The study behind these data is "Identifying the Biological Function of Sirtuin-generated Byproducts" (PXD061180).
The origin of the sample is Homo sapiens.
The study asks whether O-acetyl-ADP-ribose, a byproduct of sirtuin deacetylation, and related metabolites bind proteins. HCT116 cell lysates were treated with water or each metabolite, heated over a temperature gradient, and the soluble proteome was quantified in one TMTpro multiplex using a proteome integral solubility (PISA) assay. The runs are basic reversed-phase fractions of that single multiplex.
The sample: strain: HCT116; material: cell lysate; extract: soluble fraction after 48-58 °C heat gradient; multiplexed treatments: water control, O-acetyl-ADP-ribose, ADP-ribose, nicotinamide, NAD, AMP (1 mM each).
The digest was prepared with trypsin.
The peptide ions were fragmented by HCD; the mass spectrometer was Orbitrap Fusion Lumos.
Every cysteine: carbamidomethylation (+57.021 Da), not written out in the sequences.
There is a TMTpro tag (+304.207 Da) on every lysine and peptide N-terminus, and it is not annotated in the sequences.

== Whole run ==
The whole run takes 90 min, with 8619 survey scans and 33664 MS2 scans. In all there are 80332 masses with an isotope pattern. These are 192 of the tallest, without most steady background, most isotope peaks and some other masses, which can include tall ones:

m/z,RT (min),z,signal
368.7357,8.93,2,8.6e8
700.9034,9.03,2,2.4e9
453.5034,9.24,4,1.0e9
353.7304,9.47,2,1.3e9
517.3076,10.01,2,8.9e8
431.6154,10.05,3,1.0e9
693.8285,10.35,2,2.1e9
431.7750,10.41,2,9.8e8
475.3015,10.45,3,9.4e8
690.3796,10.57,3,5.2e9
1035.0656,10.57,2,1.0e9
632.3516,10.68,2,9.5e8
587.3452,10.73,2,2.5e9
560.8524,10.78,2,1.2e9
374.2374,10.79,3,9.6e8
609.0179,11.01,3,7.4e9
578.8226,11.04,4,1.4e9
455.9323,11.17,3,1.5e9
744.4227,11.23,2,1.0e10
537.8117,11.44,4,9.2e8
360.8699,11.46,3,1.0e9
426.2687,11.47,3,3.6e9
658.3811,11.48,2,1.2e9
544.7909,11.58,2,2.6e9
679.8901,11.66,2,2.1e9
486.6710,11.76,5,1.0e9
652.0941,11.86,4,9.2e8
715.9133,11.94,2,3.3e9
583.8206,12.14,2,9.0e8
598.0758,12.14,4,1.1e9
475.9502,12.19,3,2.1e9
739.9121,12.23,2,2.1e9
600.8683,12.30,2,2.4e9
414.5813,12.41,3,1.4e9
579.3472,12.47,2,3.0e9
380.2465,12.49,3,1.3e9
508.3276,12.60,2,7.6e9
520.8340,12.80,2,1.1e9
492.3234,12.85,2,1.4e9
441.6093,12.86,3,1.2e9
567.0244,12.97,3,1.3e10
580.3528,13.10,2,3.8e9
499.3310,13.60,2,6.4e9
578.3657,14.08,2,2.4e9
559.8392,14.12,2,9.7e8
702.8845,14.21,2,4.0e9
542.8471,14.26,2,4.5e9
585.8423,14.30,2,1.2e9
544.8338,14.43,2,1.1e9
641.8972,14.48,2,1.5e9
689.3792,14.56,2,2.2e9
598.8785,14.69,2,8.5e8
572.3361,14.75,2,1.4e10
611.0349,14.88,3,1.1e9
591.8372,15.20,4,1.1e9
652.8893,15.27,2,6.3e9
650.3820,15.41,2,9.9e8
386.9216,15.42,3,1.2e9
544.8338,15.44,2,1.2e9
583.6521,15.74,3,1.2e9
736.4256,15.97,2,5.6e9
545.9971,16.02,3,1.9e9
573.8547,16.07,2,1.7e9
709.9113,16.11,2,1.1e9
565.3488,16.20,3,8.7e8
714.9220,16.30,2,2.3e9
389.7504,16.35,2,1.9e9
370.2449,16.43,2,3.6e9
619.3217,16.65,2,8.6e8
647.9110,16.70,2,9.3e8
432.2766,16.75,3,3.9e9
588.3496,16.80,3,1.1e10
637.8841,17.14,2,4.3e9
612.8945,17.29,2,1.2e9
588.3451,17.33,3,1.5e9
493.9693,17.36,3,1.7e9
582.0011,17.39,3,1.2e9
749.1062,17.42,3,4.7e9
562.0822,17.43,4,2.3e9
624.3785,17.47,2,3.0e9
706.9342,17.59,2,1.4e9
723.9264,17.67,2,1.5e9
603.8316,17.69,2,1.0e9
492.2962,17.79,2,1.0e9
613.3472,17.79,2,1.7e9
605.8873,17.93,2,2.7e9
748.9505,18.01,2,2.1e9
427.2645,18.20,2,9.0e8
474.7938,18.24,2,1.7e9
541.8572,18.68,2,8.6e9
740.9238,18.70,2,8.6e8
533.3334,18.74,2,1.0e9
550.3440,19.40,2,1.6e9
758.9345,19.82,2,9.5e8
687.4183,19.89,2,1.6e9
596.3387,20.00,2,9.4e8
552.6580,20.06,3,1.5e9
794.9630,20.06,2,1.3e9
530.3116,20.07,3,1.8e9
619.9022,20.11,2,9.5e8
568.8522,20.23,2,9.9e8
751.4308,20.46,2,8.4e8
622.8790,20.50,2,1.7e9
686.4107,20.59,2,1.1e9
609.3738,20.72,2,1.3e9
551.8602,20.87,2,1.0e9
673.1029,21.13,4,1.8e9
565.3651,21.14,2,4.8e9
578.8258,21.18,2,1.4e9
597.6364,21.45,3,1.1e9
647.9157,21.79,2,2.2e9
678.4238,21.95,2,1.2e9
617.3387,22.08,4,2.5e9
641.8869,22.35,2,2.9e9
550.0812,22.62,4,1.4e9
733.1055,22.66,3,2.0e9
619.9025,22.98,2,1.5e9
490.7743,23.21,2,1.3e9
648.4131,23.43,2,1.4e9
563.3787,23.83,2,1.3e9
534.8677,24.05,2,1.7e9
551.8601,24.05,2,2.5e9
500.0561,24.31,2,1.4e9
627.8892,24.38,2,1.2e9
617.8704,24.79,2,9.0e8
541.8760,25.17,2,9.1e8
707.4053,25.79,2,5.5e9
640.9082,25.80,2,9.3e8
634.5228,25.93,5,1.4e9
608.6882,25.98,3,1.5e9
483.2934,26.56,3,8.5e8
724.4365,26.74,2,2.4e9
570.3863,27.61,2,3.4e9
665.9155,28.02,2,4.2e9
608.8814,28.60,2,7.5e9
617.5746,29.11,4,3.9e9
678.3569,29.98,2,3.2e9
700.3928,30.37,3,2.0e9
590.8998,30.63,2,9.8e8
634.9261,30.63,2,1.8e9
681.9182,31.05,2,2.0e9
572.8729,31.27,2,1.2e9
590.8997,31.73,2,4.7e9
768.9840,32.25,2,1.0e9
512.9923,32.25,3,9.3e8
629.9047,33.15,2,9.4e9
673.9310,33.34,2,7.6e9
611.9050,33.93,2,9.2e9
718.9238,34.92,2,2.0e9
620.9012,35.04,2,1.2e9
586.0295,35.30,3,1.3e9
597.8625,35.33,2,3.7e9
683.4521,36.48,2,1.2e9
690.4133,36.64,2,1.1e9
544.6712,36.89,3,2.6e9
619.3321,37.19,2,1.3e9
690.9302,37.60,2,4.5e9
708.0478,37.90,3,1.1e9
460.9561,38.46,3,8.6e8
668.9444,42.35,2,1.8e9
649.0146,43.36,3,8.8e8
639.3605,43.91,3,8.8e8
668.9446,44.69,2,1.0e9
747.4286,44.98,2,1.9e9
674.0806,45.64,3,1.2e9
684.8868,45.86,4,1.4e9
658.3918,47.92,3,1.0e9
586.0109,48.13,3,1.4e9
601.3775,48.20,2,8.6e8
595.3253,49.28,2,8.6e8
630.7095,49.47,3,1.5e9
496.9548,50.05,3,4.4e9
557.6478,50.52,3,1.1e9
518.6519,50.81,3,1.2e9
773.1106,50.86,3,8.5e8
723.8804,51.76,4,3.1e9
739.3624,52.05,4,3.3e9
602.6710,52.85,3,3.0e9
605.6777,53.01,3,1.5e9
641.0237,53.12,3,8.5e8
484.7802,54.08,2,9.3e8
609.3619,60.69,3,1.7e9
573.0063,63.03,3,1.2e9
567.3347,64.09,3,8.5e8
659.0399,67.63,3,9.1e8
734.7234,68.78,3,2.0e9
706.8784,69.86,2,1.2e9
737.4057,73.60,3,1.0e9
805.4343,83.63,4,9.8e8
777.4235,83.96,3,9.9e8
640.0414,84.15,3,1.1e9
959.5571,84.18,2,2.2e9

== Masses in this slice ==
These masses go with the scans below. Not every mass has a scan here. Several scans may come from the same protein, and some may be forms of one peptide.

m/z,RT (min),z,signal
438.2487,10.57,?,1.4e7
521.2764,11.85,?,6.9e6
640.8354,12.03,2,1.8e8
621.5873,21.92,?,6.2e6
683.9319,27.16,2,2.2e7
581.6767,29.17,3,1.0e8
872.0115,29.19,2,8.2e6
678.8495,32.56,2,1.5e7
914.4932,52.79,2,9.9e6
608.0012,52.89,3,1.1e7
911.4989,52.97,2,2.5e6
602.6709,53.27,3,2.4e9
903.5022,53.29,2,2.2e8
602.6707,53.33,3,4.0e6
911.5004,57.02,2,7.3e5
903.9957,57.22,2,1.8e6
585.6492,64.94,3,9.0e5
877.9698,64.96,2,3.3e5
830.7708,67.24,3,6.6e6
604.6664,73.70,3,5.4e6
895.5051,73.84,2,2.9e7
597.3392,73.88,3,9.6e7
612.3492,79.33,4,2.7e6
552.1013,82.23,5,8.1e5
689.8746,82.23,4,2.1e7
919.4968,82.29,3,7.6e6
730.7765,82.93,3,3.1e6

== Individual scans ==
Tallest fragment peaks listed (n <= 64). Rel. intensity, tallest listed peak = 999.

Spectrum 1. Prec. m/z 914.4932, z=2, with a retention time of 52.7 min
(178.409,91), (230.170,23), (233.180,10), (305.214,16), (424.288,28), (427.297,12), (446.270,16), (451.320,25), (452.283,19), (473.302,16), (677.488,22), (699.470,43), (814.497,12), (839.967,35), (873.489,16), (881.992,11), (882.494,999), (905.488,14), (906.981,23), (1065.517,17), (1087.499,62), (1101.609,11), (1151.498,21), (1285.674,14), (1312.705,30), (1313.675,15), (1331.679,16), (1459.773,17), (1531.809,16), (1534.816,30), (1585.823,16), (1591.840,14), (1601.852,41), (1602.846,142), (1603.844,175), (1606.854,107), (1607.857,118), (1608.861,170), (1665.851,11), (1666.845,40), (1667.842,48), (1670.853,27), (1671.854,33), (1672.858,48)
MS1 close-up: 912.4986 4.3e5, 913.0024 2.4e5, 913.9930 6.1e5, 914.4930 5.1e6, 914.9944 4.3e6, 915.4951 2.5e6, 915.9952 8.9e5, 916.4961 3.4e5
Peak annotations:
y1 +K: 451.320
y3 +LL: 677.488
y4 +D(na): 814.497
y7 +ASE: 1101.609
b1 +F: 452.283
b7: 1151.498
y9-CH4SO: 1312.705
b7-CH4SO: 1087.499
b9-CH4SO: 1313.675
a1: 424.288
prec-CH4SO^2+: 882.494
prec-H2O^2+: 905.488
tag ion: 305.214
Best hit: FM(ox)QASEDLLK, carrying a sodium ion in place of a proton (+21.982 Da) at an undetermined site - tentative, 40%; alternatively other - tentative, 60%
Source protein: Isoform 3 of Nucleoside diphosphate kinase B (NME2, P22392-2) (or a close relative), if the peptide is right

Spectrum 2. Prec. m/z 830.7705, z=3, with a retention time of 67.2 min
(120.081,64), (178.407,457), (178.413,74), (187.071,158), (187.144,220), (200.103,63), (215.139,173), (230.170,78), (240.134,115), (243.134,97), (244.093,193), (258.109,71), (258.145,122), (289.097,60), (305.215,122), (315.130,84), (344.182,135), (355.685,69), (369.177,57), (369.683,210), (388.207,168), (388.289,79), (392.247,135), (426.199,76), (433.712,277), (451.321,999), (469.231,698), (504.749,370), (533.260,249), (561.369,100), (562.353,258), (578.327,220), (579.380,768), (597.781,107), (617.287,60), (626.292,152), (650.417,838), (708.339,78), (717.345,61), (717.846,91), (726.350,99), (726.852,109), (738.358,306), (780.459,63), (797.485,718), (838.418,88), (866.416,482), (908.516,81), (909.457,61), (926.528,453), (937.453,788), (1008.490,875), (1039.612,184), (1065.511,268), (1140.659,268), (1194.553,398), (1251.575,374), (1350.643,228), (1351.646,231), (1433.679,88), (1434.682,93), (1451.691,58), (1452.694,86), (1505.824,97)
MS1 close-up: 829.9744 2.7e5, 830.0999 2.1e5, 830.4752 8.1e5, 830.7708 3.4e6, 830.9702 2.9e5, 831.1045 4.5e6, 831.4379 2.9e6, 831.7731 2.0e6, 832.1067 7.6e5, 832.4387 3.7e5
Peak annotations:
y1 +K: 451.321
y2 +Q: 579.380
y3 +A: 650.417
y4 +F: 797.485
y5 +E: 926.528
y6 +L: 1039.612
y7 +T: 1140.659
b1 +S: 392.247
b2 +W: 578.327
b3 +C: 738.358
b4 +Q: 866.416
b5 +A: 937.453
b6 +A: 1008.490
b7 +G: 1065.511
b8 +E: 1194.553
b9 +G: 1251.575
b10 +V: 1350.643
b11 +T: 1451.691
y2-H2O: 561.369
y2-NH3: 562.353
y4-NH3: 780.459
y5-H2O: 908.516
b11-H2O: 1433.679
a4: 838.418
a5: 909.457
int. GE: 187.071
int. TL-CO: 187.144
int. QA: 200.103
int. TL: 215.139
int. GVT-H2O: 240.134
int. LE: 243.134
int. GEG: 244.093
int. AGE: 258.109
int. GVT: 258.145
int. CQ: 289.097
int. AGEG: 315.130
int. TLE: 344.182
imm(F): 120.081
tag ion: 305.215
b10 isotope: 1351.646
b11-H2O isotope: 1434.682
b11 isotope: 1452.694
Best hit: SWCQAAGEGVTLEFAQK - firm, 99%
Source protein: Aminoacylase-1 (ACY1, Q03154)

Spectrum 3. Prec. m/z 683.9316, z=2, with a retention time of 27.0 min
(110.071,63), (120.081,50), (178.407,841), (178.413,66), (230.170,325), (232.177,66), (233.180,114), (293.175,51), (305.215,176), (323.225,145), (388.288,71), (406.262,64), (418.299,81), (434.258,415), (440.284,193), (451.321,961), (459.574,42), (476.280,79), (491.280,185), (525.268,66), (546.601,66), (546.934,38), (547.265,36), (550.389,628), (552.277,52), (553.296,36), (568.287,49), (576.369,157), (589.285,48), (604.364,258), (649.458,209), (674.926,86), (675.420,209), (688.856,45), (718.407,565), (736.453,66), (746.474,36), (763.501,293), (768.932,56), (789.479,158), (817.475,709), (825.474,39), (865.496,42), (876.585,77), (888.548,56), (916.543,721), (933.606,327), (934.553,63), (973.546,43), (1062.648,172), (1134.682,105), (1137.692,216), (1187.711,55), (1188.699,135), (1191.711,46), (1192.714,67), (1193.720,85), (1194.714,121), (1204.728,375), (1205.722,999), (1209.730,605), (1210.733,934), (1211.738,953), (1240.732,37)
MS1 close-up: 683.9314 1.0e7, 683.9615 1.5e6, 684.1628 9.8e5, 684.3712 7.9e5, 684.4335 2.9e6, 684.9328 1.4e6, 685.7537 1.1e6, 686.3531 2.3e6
Peak annotations:
y1 +K: 451.321
y2 +V: 550.389
y3 +V: 649.458
y4 +N: 763.501
y5 +L: 876.585
y6 +G: 933.606
b1 +E: 434.258
b2 +G: 491.280
b3 +L: 604.364
b4 +N: 718.407
b5 +V: 817.475
b6 +V: 916.543
y4-NH3: 746.474
a1: 406.262
a3: 576.369
a5: 789.479
a6: 888.548
prec-H2O^2+: 674.926
prec-NH3^2+: 675.420
tag ion: 305.215
Best hit: EGLNVVK - firm, 99%
Source protein: Isoform 3 of Nucleoside diphosphate kinase B (NME2, P22392-2) (or a close relative)

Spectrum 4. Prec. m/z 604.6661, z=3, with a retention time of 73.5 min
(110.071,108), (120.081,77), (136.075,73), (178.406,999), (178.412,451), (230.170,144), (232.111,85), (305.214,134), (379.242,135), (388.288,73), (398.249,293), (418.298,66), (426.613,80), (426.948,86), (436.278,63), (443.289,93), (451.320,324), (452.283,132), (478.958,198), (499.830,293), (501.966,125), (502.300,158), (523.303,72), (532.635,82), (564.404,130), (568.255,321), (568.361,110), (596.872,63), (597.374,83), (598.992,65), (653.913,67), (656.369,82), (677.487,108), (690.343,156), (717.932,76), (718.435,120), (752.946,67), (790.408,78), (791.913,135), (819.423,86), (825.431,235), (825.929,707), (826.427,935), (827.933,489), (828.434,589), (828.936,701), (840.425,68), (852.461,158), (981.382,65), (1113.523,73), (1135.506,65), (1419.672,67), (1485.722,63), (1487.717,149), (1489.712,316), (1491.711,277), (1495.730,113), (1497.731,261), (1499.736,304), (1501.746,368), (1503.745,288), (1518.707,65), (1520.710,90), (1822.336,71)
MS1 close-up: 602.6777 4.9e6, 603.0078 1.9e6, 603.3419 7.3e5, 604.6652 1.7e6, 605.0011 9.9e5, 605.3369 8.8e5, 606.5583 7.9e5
Peak annotations:
y1 +K: 451.320
y2 +L: 564.404
y3 +L: 677.487
b1 +F: 452.283
b7: 1135.506
prec-NH3^3+: 598.992
imm(F): 120.081
tag ion: 305.214
Best hit: FMQASEDLLK with a sodium ion in place of a proton (+21.982 Da); the site is not settled - tentative, 40%; alternatively other - tentative, 60%
Source protein: Isoform 3 of Nucleoside diphosphate kinase B (NME2, P22392-2) (or a close relative), if the peptide is right

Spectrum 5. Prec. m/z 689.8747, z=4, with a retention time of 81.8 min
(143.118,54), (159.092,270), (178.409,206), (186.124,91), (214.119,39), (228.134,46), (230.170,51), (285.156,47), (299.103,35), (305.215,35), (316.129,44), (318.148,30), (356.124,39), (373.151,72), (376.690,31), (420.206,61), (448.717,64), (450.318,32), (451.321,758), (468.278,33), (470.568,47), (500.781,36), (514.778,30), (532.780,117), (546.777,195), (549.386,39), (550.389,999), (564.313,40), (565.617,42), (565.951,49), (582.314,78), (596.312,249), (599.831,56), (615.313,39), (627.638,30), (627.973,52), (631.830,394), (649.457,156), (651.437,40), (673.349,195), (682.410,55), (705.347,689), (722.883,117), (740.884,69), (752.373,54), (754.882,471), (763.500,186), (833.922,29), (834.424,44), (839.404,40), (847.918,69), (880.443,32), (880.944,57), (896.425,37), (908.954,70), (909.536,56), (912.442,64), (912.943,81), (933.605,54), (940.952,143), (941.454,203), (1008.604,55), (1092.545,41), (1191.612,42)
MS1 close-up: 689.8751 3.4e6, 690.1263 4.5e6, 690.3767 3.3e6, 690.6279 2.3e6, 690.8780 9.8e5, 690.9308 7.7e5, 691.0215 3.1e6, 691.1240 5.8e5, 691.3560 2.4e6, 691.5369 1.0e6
Relative to scan 3, the neutral mass is about 1389.62 Da heavier. Shared peaks include scan 3's y1, y2, y3, y4 and y6.
Peak annotations:
y1 +K: 451.321
y2 +V: 550.389
y3 +V: 649.457
y4 +N: 763.500
y6 +GL: 933.605
b1 +Y: 468.278
b2 +M(ox): 615.313
b3 +H: 752.373
b3^2+: 376.690
b4 +S: 839.404
b4^2+: 420.206
b5 +G: 896.425
b5^2+: 448.717
b7 +PV: 1092.545
b7^2+: 546.777
b8 +V: 1191.612
b8^2+: 596.312
b9^2+ +A: 631.830
b10^2+ +M(ox): 705.347
b11^2+ +V: 754.882
b12^2+ +W: 847.918
b13^2+ +E: 912.442
b14^2+ +G: 940.952
int. NV-CO: 186.124
int. NV: 214.119
int. LN: 228.134
int. GLN: 285.156
int. WE: 316.129
int. VAM(ox): 318.148
int. WEG: 373.151
imm(W): 159.092
tag ion: 305.215
b13^2+ isotope: 912.943
b14^2+ isotope: 941.454
Best hit: YM(ox)HSGPVVAM(ox)VWEGLNVVK - firm, 99%
Source protein: Isoform 3 of Nucleoside diphosphate kinase B (NME2, P22392-2) (or a close relative)

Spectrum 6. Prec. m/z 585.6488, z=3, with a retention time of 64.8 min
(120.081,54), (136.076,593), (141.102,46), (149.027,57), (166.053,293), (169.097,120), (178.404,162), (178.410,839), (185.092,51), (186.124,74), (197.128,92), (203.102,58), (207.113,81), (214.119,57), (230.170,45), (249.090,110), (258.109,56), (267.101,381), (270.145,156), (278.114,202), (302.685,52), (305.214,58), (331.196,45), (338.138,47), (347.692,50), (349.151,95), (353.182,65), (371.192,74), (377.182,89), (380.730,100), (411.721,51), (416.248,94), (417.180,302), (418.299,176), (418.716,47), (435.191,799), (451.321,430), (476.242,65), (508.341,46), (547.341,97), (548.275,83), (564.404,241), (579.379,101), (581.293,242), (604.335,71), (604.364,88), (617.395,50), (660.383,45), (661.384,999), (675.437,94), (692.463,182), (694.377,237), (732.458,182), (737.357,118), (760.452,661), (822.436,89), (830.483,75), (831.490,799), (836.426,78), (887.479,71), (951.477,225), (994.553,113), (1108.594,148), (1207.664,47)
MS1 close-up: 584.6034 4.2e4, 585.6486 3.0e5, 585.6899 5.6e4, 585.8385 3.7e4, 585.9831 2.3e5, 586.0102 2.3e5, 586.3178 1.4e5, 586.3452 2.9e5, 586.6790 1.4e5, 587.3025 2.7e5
Peak annotations:
y1 +M(ox): 166.053
y2 +T: 267.101
y3 +A: 338.138
y4 +P: 435.191
y5 +I: 548.275
b1 +L: 418.299
b2 +E: 547.341
b3 +G: 604.364
b4 +G: 661.384
b5 +V: 760.452
b6 +A: 831.490
b7 +Y: 994.553
b8 +N: 1108.594
b9 +V: 1207.664
y2-CH4SO: 203.102
y2-H2O: 249.090
y4-CH4SO: 371.192
y4-H2O: 417.180
a5: 732.458
int. PA-CO: 141.102
int. PA: 169.097
int. NV-CO: 186.124
int. NV: 214.119
int. PAT: 270.145
int. YN: 278.114
int. AYN: 349.151
int. YNV: 377.182
imm(Y): 136.076
tag ion: 305.214
Best hit: LEGGVAYNVIPATM(ox) - firm, 99%
Source protein: Aminoacylase-1 (ACY1, Q03154)

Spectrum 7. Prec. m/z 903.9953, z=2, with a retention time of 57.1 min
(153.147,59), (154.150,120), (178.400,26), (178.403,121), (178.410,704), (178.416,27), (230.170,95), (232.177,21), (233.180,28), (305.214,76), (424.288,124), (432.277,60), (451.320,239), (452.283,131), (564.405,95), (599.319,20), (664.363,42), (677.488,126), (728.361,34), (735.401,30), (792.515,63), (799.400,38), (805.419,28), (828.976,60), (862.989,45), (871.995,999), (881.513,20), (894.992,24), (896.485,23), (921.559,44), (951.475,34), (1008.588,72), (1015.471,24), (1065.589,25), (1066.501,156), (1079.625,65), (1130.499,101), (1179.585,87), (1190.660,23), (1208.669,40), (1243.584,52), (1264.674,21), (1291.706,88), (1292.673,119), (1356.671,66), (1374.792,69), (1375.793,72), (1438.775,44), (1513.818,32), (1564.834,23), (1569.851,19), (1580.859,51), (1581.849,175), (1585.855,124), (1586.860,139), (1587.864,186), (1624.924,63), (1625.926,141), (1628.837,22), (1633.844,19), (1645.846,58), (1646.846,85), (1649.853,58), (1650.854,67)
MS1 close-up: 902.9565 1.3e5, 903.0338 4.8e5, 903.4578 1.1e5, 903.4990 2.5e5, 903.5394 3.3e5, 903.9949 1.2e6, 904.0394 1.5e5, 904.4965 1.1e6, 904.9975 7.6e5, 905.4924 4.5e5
Peak annotations:
y1 +K: 451.320
y2 +L: 564.405
y3 +L: 677.488
y4 +D: 792.515
y5 +E: 921.559
y6 +S: 1008.588
y7 +A: 1079.625
y8 +Q(deam): 1208.669
b1 +F: 452.283
b2 +M(ox): 599.319
b3 +Q(deam): 728.361
b4 +A: 799.400
b6 +SE: 1015.471
b7 +D: 1130.499
b8 +L: 1243.584
b9 +L: 1356.671
y8-H2O: 1190.660
y9-CH4SO: 1291.706
b3-CH4SO: 664.363
b4-CH4SO: 735.401
b6-CH4SO: 951.475
b7-CH4SO: 1066.501
b8-CH4SO: 1179.585
b9-CH4SO: 1292.673
a1: 424.288
prec-CH4SO^2+: 871.995
prec-H2O^2+: 894.992
tag ion: 305.214
Best hit: FM(ox)Q(deam)ASEDLLK - firm, 99%
Source protein: Isoform 3 of Nucleoside diphosphate kinase B (NME2, P22392-2) (or a close relative)

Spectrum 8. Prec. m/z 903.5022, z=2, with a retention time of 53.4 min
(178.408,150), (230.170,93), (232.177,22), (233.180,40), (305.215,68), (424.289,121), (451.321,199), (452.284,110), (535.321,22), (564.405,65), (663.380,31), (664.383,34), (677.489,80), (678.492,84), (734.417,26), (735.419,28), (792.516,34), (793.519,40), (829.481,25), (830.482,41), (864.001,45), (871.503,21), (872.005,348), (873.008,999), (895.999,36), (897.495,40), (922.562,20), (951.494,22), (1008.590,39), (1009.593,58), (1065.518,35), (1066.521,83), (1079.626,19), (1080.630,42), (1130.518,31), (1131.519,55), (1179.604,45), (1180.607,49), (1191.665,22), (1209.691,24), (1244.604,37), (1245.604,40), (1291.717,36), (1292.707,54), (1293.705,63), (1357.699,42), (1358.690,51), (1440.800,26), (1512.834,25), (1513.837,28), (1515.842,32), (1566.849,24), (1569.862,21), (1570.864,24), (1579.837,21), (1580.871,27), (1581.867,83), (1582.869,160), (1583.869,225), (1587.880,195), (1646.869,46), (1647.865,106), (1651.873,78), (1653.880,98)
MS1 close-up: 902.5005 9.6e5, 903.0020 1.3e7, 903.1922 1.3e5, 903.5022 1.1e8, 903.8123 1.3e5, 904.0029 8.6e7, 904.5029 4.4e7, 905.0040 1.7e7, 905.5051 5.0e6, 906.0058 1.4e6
Against scan 7, the neutral mass is about 0.99 Da lighter. The peaks in common include scan 7's b1, y1, y2, y3, y4, y6 and y7.
Peak annotations:
y1 +K: 451.321
y2 +L: 564.405
y3 +L: 677.489
y4 +D: 792.516
y6 +SE: 1008.590
y7 +A: 1079.626
b1 +F: 452.284
b2-CH4SO: 535.321
b3-CH4SO: 663.380
b4-CH4SO: 734.417
b7-CH4SO: 1065.518
a1: 424.289
prec-CH4SO^2+: 871.503
tag ion: 305.215
Best hit: FM(ox)QASEDLLK - good, 90%
Source protein: Isoform 3 of Nucleoside diphosphate kinase B (NME2, P22392-2) (or a close relative)

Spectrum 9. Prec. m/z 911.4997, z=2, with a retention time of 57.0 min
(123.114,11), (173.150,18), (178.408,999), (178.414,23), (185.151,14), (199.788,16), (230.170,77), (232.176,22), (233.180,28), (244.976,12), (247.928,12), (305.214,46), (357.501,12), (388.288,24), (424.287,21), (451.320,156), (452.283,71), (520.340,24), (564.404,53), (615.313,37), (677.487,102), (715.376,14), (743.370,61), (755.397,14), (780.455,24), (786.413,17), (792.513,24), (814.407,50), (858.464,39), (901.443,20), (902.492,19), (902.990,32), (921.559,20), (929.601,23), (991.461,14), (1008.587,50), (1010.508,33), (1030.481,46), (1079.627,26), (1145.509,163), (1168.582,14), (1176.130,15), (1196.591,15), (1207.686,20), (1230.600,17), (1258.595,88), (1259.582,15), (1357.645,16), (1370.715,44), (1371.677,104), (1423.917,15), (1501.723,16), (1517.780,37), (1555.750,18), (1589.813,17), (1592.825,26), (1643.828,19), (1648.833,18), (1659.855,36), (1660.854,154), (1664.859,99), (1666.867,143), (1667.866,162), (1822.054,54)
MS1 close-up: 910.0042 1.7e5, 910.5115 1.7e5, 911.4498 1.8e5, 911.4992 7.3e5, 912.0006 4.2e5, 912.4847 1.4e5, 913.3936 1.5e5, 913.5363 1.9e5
Compared with scan 8, this peptide measures about 15.99 Da heavier. Shared peaks include scan 8's b1, y1, y2, y3, y4, y6 and y7.
Peak annotations:
y1 +K: 451.320
y2 +L: 564.404
y3 +L: 677.487
y4 +D: 792.513
y5 +E: 921.559
y6 +S: 1008.587
y7 +A: 1079.627
y8 +Q: 1207.686
y9 +M(diox): 1370.715
b1 +F: 452.283
b2 +M(diox): 615.313
b3 +Q: 743.370
b4 +A: 814.407
b5 +S: 901.443
b6 +E: 1030.481
b7 +D: 1145.509
b8 +L: 1258.595
b9 +L: 1371.677
a1: 424.287
a3: 715.376
a4: 786.413
a8: 1230.600
prec-H2O^2+: 902.492
prec-NH3^2+: 902.990
tag ion: 305.214
Best hit: FM(diox)QASEDLLK - good, 90%
Source protein: Isoform 3 of Nucleoside diphosphate kinase B (NME2, P22392-2) (or a close relative)

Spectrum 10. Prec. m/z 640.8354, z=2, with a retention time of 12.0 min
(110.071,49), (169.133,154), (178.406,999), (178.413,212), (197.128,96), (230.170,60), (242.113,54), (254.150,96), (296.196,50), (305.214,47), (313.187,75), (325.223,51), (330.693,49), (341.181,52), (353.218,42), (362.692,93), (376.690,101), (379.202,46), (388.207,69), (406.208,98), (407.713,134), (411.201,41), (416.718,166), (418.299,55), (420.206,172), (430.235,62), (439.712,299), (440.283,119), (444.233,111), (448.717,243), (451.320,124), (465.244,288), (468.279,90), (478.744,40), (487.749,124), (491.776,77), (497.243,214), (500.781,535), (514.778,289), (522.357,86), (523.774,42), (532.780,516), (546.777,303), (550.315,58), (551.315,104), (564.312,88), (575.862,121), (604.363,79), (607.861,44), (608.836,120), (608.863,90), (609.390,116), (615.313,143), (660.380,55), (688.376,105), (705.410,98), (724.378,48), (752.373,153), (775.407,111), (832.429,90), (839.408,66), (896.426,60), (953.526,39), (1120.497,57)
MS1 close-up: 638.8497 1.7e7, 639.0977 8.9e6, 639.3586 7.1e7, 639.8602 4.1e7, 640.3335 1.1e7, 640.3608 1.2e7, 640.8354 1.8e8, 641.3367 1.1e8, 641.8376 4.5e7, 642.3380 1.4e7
Against scan 5, this peptide measures about 1475.81 Da lighter. Recurring here: scan 5's b1, b2, b3, b4, b4^2+, b5, b5^2+ and b7^2+.
Peak annotations:
b1 +Y: 468.279
b2 +M(ox): 615.313
b3 +H: 752.373
b4 +S: 839.408
b4^2+: 420.206
b5 +G: 896.426
b5^2+: 448.717
b6^2+ +P: 497.243
b7^2+ +V: 546.777
b2-CH4SO: 551.315
b3-CH4SO: 688.376
b4-CH4SO: 775.407
b4-H2O^2+: 411.201
b5-CH4SO: 832.429
b5-H2O^2+: 439.712
a1: 440.283
a3: 724.378
prec-CH4SO^2+: 608.836
int. SGP: 242.113
int. GPV: 254.150
int. PVV: 296.196
int. SGPV: 341.181
int. GPVV: 353.218
imm(H): 110.071
tag ion: 305.214
Best hit: YM(ox)HSGPVVA - firm, 99%
Source protein: Isoform 3 of Nucleoside diphosphate kinase B (NME2, P22392-2) (or a close relative)

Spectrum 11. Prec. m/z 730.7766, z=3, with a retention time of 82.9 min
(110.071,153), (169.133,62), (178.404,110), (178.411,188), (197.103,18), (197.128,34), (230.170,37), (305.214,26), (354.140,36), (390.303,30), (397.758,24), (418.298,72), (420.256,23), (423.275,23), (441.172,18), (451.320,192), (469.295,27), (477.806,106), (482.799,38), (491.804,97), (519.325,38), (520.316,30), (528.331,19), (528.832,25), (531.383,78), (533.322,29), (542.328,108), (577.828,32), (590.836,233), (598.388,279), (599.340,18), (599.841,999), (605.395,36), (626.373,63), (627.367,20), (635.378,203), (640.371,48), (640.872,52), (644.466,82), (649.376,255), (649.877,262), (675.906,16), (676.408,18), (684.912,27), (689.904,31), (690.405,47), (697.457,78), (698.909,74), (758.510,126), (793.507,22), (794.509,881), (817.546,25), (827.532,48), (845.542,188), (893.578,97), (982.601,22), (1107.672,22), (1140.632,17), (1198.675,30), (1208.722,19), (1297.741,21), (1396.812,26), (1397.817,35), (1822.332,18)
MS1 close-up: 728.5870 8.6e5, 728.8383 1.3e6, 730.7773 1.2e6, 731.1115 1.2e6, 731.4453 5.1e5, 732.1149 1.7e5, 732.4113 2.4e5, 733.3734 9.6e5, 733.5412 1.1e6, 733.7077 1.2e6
Peak annotations:
y1 +K: 451.320
y2 +F: 598.388
y3 +V: 697.457
y4 +P: 794.509
y4^2+: 397.758
y5 +V: 893.578
y7 +DV: 1107.672
y8 +T: 1208.722
b1 +I: 418.298
b2 +L: 531.383
b3 +L: 644.466
b4 +N: 758.510
b5 +S: 845.542
b6 +H: 982.601
b6^2+: 491.804
b7^2+ +T: 542.328
b8 +D: 1198.675
b8^2+: 599.841
b9 +V: 1297.741
b9^2+: 649.376
b10 +V: 1396.812
b10^2+: 698.909
b5-H2O: 827.532
b6-H2O^2+: 482.799
b7-H2O^2+: 533.322
b8-H2O^2+: 590.836
b9-H2O^2+: 640.371
b10-H2O^2+: 689.904
a1: 390.303
a5: 817.546
int. VP-CO: 169.133
int. VP: 197.128
int. HTD: 354.140
int. SHTD: 441.172
imm(H): 110.071
tag ion: 305.214
b9-H2O^2+ isotope: 640.872
b9^2+ isotope: 649.877
b10-H2O^2+ isotope: 690.405
b10 isotope: 1397.817
Best hit: ILLNSHTDVVPVFK - firm, 99%
Source protein: Aminoacylase-1 (ACY1, Q03154)

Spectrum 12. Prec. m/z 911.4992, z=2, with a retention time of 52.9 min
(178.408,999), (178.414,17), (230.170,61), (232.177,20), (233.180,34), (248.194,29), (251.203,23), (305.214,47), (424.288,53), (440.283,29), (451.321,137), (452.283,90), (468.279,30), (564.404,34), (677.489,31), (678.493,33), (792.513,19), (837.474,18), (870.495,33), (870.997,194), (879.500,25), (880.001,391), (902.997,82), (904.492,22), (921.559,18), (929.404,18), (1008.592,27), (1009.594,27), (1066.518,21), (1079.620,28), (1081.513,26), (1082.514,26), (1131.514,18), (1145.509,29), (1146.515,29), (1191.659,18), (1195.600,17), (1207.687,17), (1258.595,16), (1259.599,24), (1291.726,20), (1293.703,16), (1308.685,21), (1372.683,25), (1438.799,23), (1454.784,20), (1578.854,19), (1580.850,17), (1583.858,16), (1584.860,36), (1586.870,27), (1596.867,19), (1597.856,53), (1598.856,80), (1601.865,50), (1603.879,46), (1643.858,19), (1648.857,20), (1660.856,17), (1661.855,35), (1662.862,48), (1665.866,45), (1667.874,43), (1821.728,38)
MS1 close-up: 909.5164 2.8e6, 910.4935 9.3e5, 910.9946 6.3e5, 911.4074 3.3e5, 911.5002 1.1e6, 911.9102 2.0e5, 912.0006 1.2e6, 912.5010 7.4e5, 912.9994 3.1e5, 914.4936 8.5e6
The same precursor as scan 9, but 4 min earlier. Shared peaks include scan 9's y1, y2, y3, y4, y5, y6, y7 and y8.
Peak annotations:
y1 +K: 451.321
y2 +L: 564.404
y3 +L: 677.489
y4 +D: 792.513
y5 +E: 921.559
y6 +S: 1008.592
y7 +A: 1079.620
y8 +Q: 1207.687
b1 +F: 452.283
b7: 1145.509
b8 +L: 1258.595
a1: 424.288
tag ion: 305.214
y6 isotope: 1009.594
b7 isotope: 1146.515
b8 isotope: 1259.599
Best hit: FM(diox)QASEDLLK - good, 90%
Source protein: Isoform 3 of Nucleoside diphosphate kinase B (NME2, P22392-2) (or a close relative)

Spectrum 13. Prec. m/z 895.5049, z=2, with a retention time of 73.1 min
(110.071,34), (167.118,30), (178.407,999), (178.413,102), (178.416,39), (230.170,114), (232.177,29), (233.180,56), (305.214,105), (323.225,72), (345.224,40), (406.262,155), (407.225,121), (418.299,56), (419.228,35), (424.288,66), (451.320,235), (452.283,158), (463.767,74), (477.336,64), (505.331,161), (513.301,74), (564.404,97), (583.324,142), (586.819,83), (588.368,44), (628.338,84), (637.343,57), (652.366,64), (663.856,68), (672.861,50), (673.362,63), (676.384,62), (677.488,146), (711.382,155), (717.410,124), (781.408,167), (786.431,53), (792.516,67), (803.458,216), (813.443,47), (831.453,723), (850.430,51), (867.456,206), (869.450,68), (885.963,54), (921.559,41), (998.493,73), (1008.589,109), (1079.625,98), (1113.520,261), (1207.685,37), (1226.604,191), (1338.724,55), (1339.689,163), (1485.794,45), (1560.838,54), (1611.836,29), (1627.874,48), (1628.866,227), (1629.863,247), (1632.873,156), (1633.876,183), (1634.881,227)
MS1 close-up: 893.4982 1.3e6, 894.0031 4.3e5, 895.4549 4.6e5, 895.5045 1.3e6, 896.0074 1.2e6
Against scan 8, the neutral mass is about 15.99 Da lighter. Shared peaks include scan 8's b1, y1, y2, y3, y4, y6 and y7.
Peak annotations:
y1 +K: 451.320
y2 +L: 564.404
y3 +L: 677.488
y4 +D: 792.516
y5 +E: 921.559
y6 +S: 1008.589
y7 +A: 1079.625
y8 +Q: 1207.685
y9 +M: 1338.724
b1 +F: 452.283
b2 +M: 583.324
b3 +Q: 711.382
b5 +AS: 869.450
b6 +E: 998.493
b7 +D: 1113.520
b8 +L: 1226.604
b9 +L: 1339.689
a1: 424.288
tag ion: 305.214
Best hit: FMQASEDLLK - firm, 99%
Source protein: Isoform 3 of Nucleoside diphosphate kinase B (NME2, P22392-2) (or a close relative)

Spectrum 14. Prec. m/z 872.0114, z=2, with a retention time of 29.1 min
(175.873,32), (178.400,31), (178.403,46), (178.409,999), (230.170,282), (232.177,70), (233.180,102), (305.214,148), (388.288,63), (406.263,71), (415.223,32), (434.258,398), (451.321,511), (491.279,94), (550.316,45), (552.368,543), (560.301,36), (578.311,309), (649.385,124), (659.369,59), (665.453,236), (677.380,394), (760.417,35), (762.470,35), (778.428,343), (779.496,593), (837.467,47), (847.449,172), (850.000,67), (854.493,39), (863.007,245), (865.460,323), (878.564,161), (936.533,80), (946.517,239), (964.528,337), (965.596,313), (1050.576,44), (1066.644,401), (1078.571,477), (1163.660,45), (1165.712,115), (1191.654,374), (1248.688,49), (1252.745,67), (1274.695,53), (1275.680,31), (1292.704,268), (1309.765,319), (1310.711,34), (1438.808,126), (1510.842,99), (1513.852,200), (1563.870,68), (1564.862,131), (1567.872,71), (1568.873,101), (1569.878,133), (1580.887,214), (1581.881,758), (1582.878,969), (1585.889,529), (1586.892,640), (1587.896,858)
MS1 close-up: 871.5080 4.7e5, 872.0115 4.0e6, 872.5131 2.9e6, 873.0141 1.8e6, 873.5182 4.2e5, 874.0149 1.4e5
Peak annotations:
y1 +K: 451.321
y2 +T: 552.368
y3 +L: 665.453
y4 +N: 779.496
y5 +V: 878.564
y6 +S: 965.596
y7 +T: 1066.644
y8 +V: 1165.712
y9 +S: 1252.745
y10 +G: 1309.765
b1 +E: 434.258
b2 +G: 491.279
b3 +S: 578.311
b4 +V: 677.380
b5 +T: 778.428
b6 +S: 865.460
b7 +V: 964.528
b8 +N: 1078.571
b9 +L: 1191.654
b10 +T: 1292.704
y4-NH3: 762.470
b3-H2O: 560.301
b4-H2O: 659.369
b5-H2O: 760.417
b6-H2O: 847.449
b7-H2O: 946.517
b10-H2O: 1274.695
b10-NH3: 1275.680
a1: 406.263
a3: 550.316
a4: 649.385
a6: 837.467
a7: 936.533
a8: 1050.576
a9: 1163.660
prec-H2O^2+: 863.007
tag ion: 305.214
Best hit: EGSVTSVNLTK - firm, 99%
Source protein: Aminoacylase-1 (ACY1, Q03154)

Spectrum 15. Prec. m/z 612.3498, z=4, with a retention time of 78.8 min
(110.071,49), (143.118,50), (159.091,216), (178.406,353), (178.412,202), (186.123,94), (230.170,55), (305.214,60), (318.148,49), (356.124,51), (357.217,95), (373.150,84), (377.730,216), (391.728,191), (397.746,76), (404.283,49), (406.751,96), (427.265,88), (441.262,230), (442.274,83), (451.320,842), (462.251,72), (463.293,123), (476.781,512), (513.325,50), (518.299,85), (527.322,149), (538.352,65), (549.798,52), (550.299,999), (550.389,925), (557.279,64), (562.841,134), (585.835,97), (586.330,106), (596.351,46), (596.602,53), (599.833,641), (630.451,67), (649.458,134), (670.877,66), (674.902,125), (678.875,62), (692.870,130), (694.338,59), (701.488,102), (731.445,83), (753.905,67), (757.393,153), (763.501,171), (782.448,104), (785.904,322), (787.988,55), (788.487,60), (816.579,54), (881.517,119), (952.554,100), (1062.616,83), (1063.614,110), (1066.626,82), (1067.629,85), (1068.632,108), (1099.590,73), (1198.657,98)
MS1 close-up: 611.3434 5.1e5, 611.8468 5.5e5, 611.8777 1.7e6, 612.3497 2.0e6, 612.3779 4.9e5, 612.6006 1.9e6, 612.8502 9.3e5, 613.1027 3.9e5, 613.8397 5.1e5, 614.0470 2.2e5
Against scan 5, this peptide measures about 310.10 Da lighter. Shared peaks include scan 5's y1, y2, y3 and y4. Shifted by that mass, divided by the ion's charge: scan 5's b3 to 442.274 (b1 here), b5 to 586.330 (b3 here), b7 to 782.448 (b5 here), b7^2+ to 391.728 (b5^2+ here), b8 to 881.517 (b6 here).
Peak annotations:
y1 +K: 451.320
y2 +V: 550.389
y3 +V: 649.458
y4 +N: 763.501
b1 +H: 442.274
b3 +SG: 586.330
b5 +PV: 782.448
b5^2+: 391.728
b6 +V: 881.517
b6^2+: 441.262
b7 +A: 952.554
b7^2+: 476.781
b8 +M(ox): 1099.590
b8^2+: 550.299
b9 +V: 1198.657
b9^2+: 599.833
b10^2+ +W: 692.870
b11^2+ +E: 757.393
b12^2+ +G: 785.904
prec-CH4SO^4+: 596.351
int. VAM(ox): 318.148
int. WEG: 373.150
imm(H): 110.071
imm(W): 159.091
tag ion: 305.214
prec-CH4SO^4+ isotope: 596.602
Best hit: HSGPVVAM(ox)VWEGLNVVK - firm, 99%
Source protein: Isoform 3 of Nucleoside diphosphate kinase B (NME2, P22392-2) (or a close relative)

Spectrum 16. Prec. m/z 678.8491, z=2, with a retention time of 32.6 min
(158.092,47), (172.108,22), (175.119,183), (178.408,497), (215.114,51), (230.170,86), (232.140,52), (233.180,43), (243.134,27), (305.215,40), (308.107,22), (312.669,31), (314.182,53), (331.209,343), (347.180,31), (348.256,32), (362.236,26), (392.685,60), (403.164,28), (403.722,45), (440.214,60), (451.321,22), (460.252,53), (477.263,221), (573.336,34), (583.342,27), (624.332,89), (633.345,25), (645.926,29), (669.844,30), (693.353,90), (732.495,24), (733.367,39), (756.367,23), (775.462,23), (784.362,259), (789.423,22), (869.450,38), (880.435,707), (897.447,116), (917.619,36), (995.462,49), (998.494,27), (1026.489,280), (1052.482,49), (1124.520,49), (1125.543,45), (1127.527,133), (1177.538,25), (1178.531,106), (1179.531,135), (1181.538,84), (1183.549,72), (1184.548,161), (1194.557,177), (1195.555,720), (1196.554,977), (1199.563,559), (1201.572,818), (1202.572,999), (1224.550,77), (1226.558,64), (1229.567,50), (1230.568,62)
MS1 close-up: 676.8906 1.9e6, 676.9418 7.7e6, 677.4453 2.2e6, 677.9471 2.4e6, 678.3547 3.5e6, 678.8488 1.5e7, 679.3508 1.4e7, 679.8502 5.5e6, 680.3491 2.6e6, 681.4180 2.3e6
Peak annotations:
y1 +R: 175.119
y2 +G: 232.140
y3 +V: 331.209
y4 +Q(deam): 460.252
y5 +I: 573.336
y6 +C: 733.367
y7 +F: 880.435
y8 +D: 995.462
b1 +G: 362.236
b2 +D: 477.263
b3 +F: 624.332
b4 +C: 784.362
b5 +I: 897.447
b6 +Q(deam): 1026.489
y1-NH3: 158.092
y2-NH3: 215.114
y3-NH3: 314.182
a4: 756.367
a5: 869.450
a6: 998.494
prec-H2O^2+: 669.844
int. CIQ(deam): 403.164
tag ion: 305.215
Best hit: GDFCIQ(deam)VGR - firm, 99%
Source protein: Isoform 3 of Nucleoside diphosphate kinase B (NME2, P22392-2) (or a close relative)

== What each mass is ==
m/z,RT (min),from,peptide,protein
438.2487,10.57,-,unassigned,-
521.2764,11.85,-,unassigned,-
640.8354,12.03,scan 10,YM(ox)HSGPVVA,NME2 (or a close relative)
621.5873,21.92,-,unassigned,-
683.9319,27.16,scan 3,EGLNVVK,NME2 (or a close relative)
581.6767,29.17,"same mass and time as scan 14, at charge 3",EGSVTSVNLTK,ACY1
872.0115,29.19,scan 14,EGSVTSVNLTK,ACY1
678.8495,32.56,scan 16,GDFCIQ(deam)VGR,NME2 (or a close relative)
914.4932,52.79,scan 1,"FM(ox)QASEDLLK plus a sodium ion in place of a proton (+21.982 Da), site not determined (only a guess)","NME2 (or a close relative), if the peptide is right"
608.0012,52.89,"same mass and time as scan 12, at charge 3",FM(diox)QASEDLLK,NME2 (or a close relative)
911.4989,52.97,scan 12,FM(diox)QASEDLLK,NME2 (or a close relative)
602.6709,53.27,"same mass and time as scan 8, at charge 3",FM(ox)QASEDLLK,NME2 (or a close relative)
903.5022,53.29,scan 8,FM(ox)QASEDLLK,NME2 (or a close relative)
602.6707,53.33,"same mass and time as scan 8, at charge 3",FM(ox)QASEDLLK,NME2 (or a close relative)
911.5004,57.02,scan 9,FM(diox)QASEDLLK,NME2 (or a close relative)
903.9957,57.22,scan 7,FM(ox)Q(deam)ASEDLLK,NME2 (or a close relative)
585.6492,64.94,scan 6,LEGGVAYNVIPATM(ox),ACY1
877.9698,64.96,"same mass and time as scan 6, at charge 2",LEGGVAYNVIPATM(ox),ACY1
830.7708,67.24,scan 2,SWCQAAGEGVTLEFAQK,ACY1
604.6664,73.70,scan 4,"FMQASEDLLK plus a sodium ion in place of a proton (+21.982 Da), site not determined (only a guess)","NME2 (or a close relative), if the peptide is right"
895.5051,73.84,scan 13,FMQASEDLLK,NME2 (or a close relative)
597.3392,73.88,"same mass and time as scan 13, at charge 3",FMQASEDLLK,NME2 (or a close relative)
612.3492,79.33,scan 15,HSGPVVAM(ox)VWEGLNVVK,NME2 (or a close relative)
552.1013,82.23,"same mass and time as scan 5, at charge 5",YM(ox)HSGPVVAM(ox)VWEGLNVVK,NME2 (or a close relative)
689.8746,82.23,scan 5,YM(ox)HSGPVVAM(ox)VWEGLNVVK,NME2 (or a close relative)
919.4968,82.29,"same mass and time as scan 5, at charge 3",YM(ox)HSGPVVAM(ox)VWEGLNVVK,NME2 (or a close relative)
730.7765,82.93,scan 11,ILLNSHTDVVPVFK,ACY1

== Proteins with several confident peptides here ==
- Scans 2, 6, 11 and 14: 4 peptides of Aminoacylase-1 (ACY1, Q03154). These scans cover residues 75-88, 245-269 and 292-308 of its 408 residues.
- Scans 3, 5, 7, 8, 9, 10, 12, 13, 15 and 16: 6 peptides of Isoform 3 of Nucleoside diphosphate kinase B (NME2, P22392-2). These scans cover residues 40-49, 67-85 and 106-114 of its 267 residues. Each could also come from a close relative. Scans 1 and 4 may belong here too.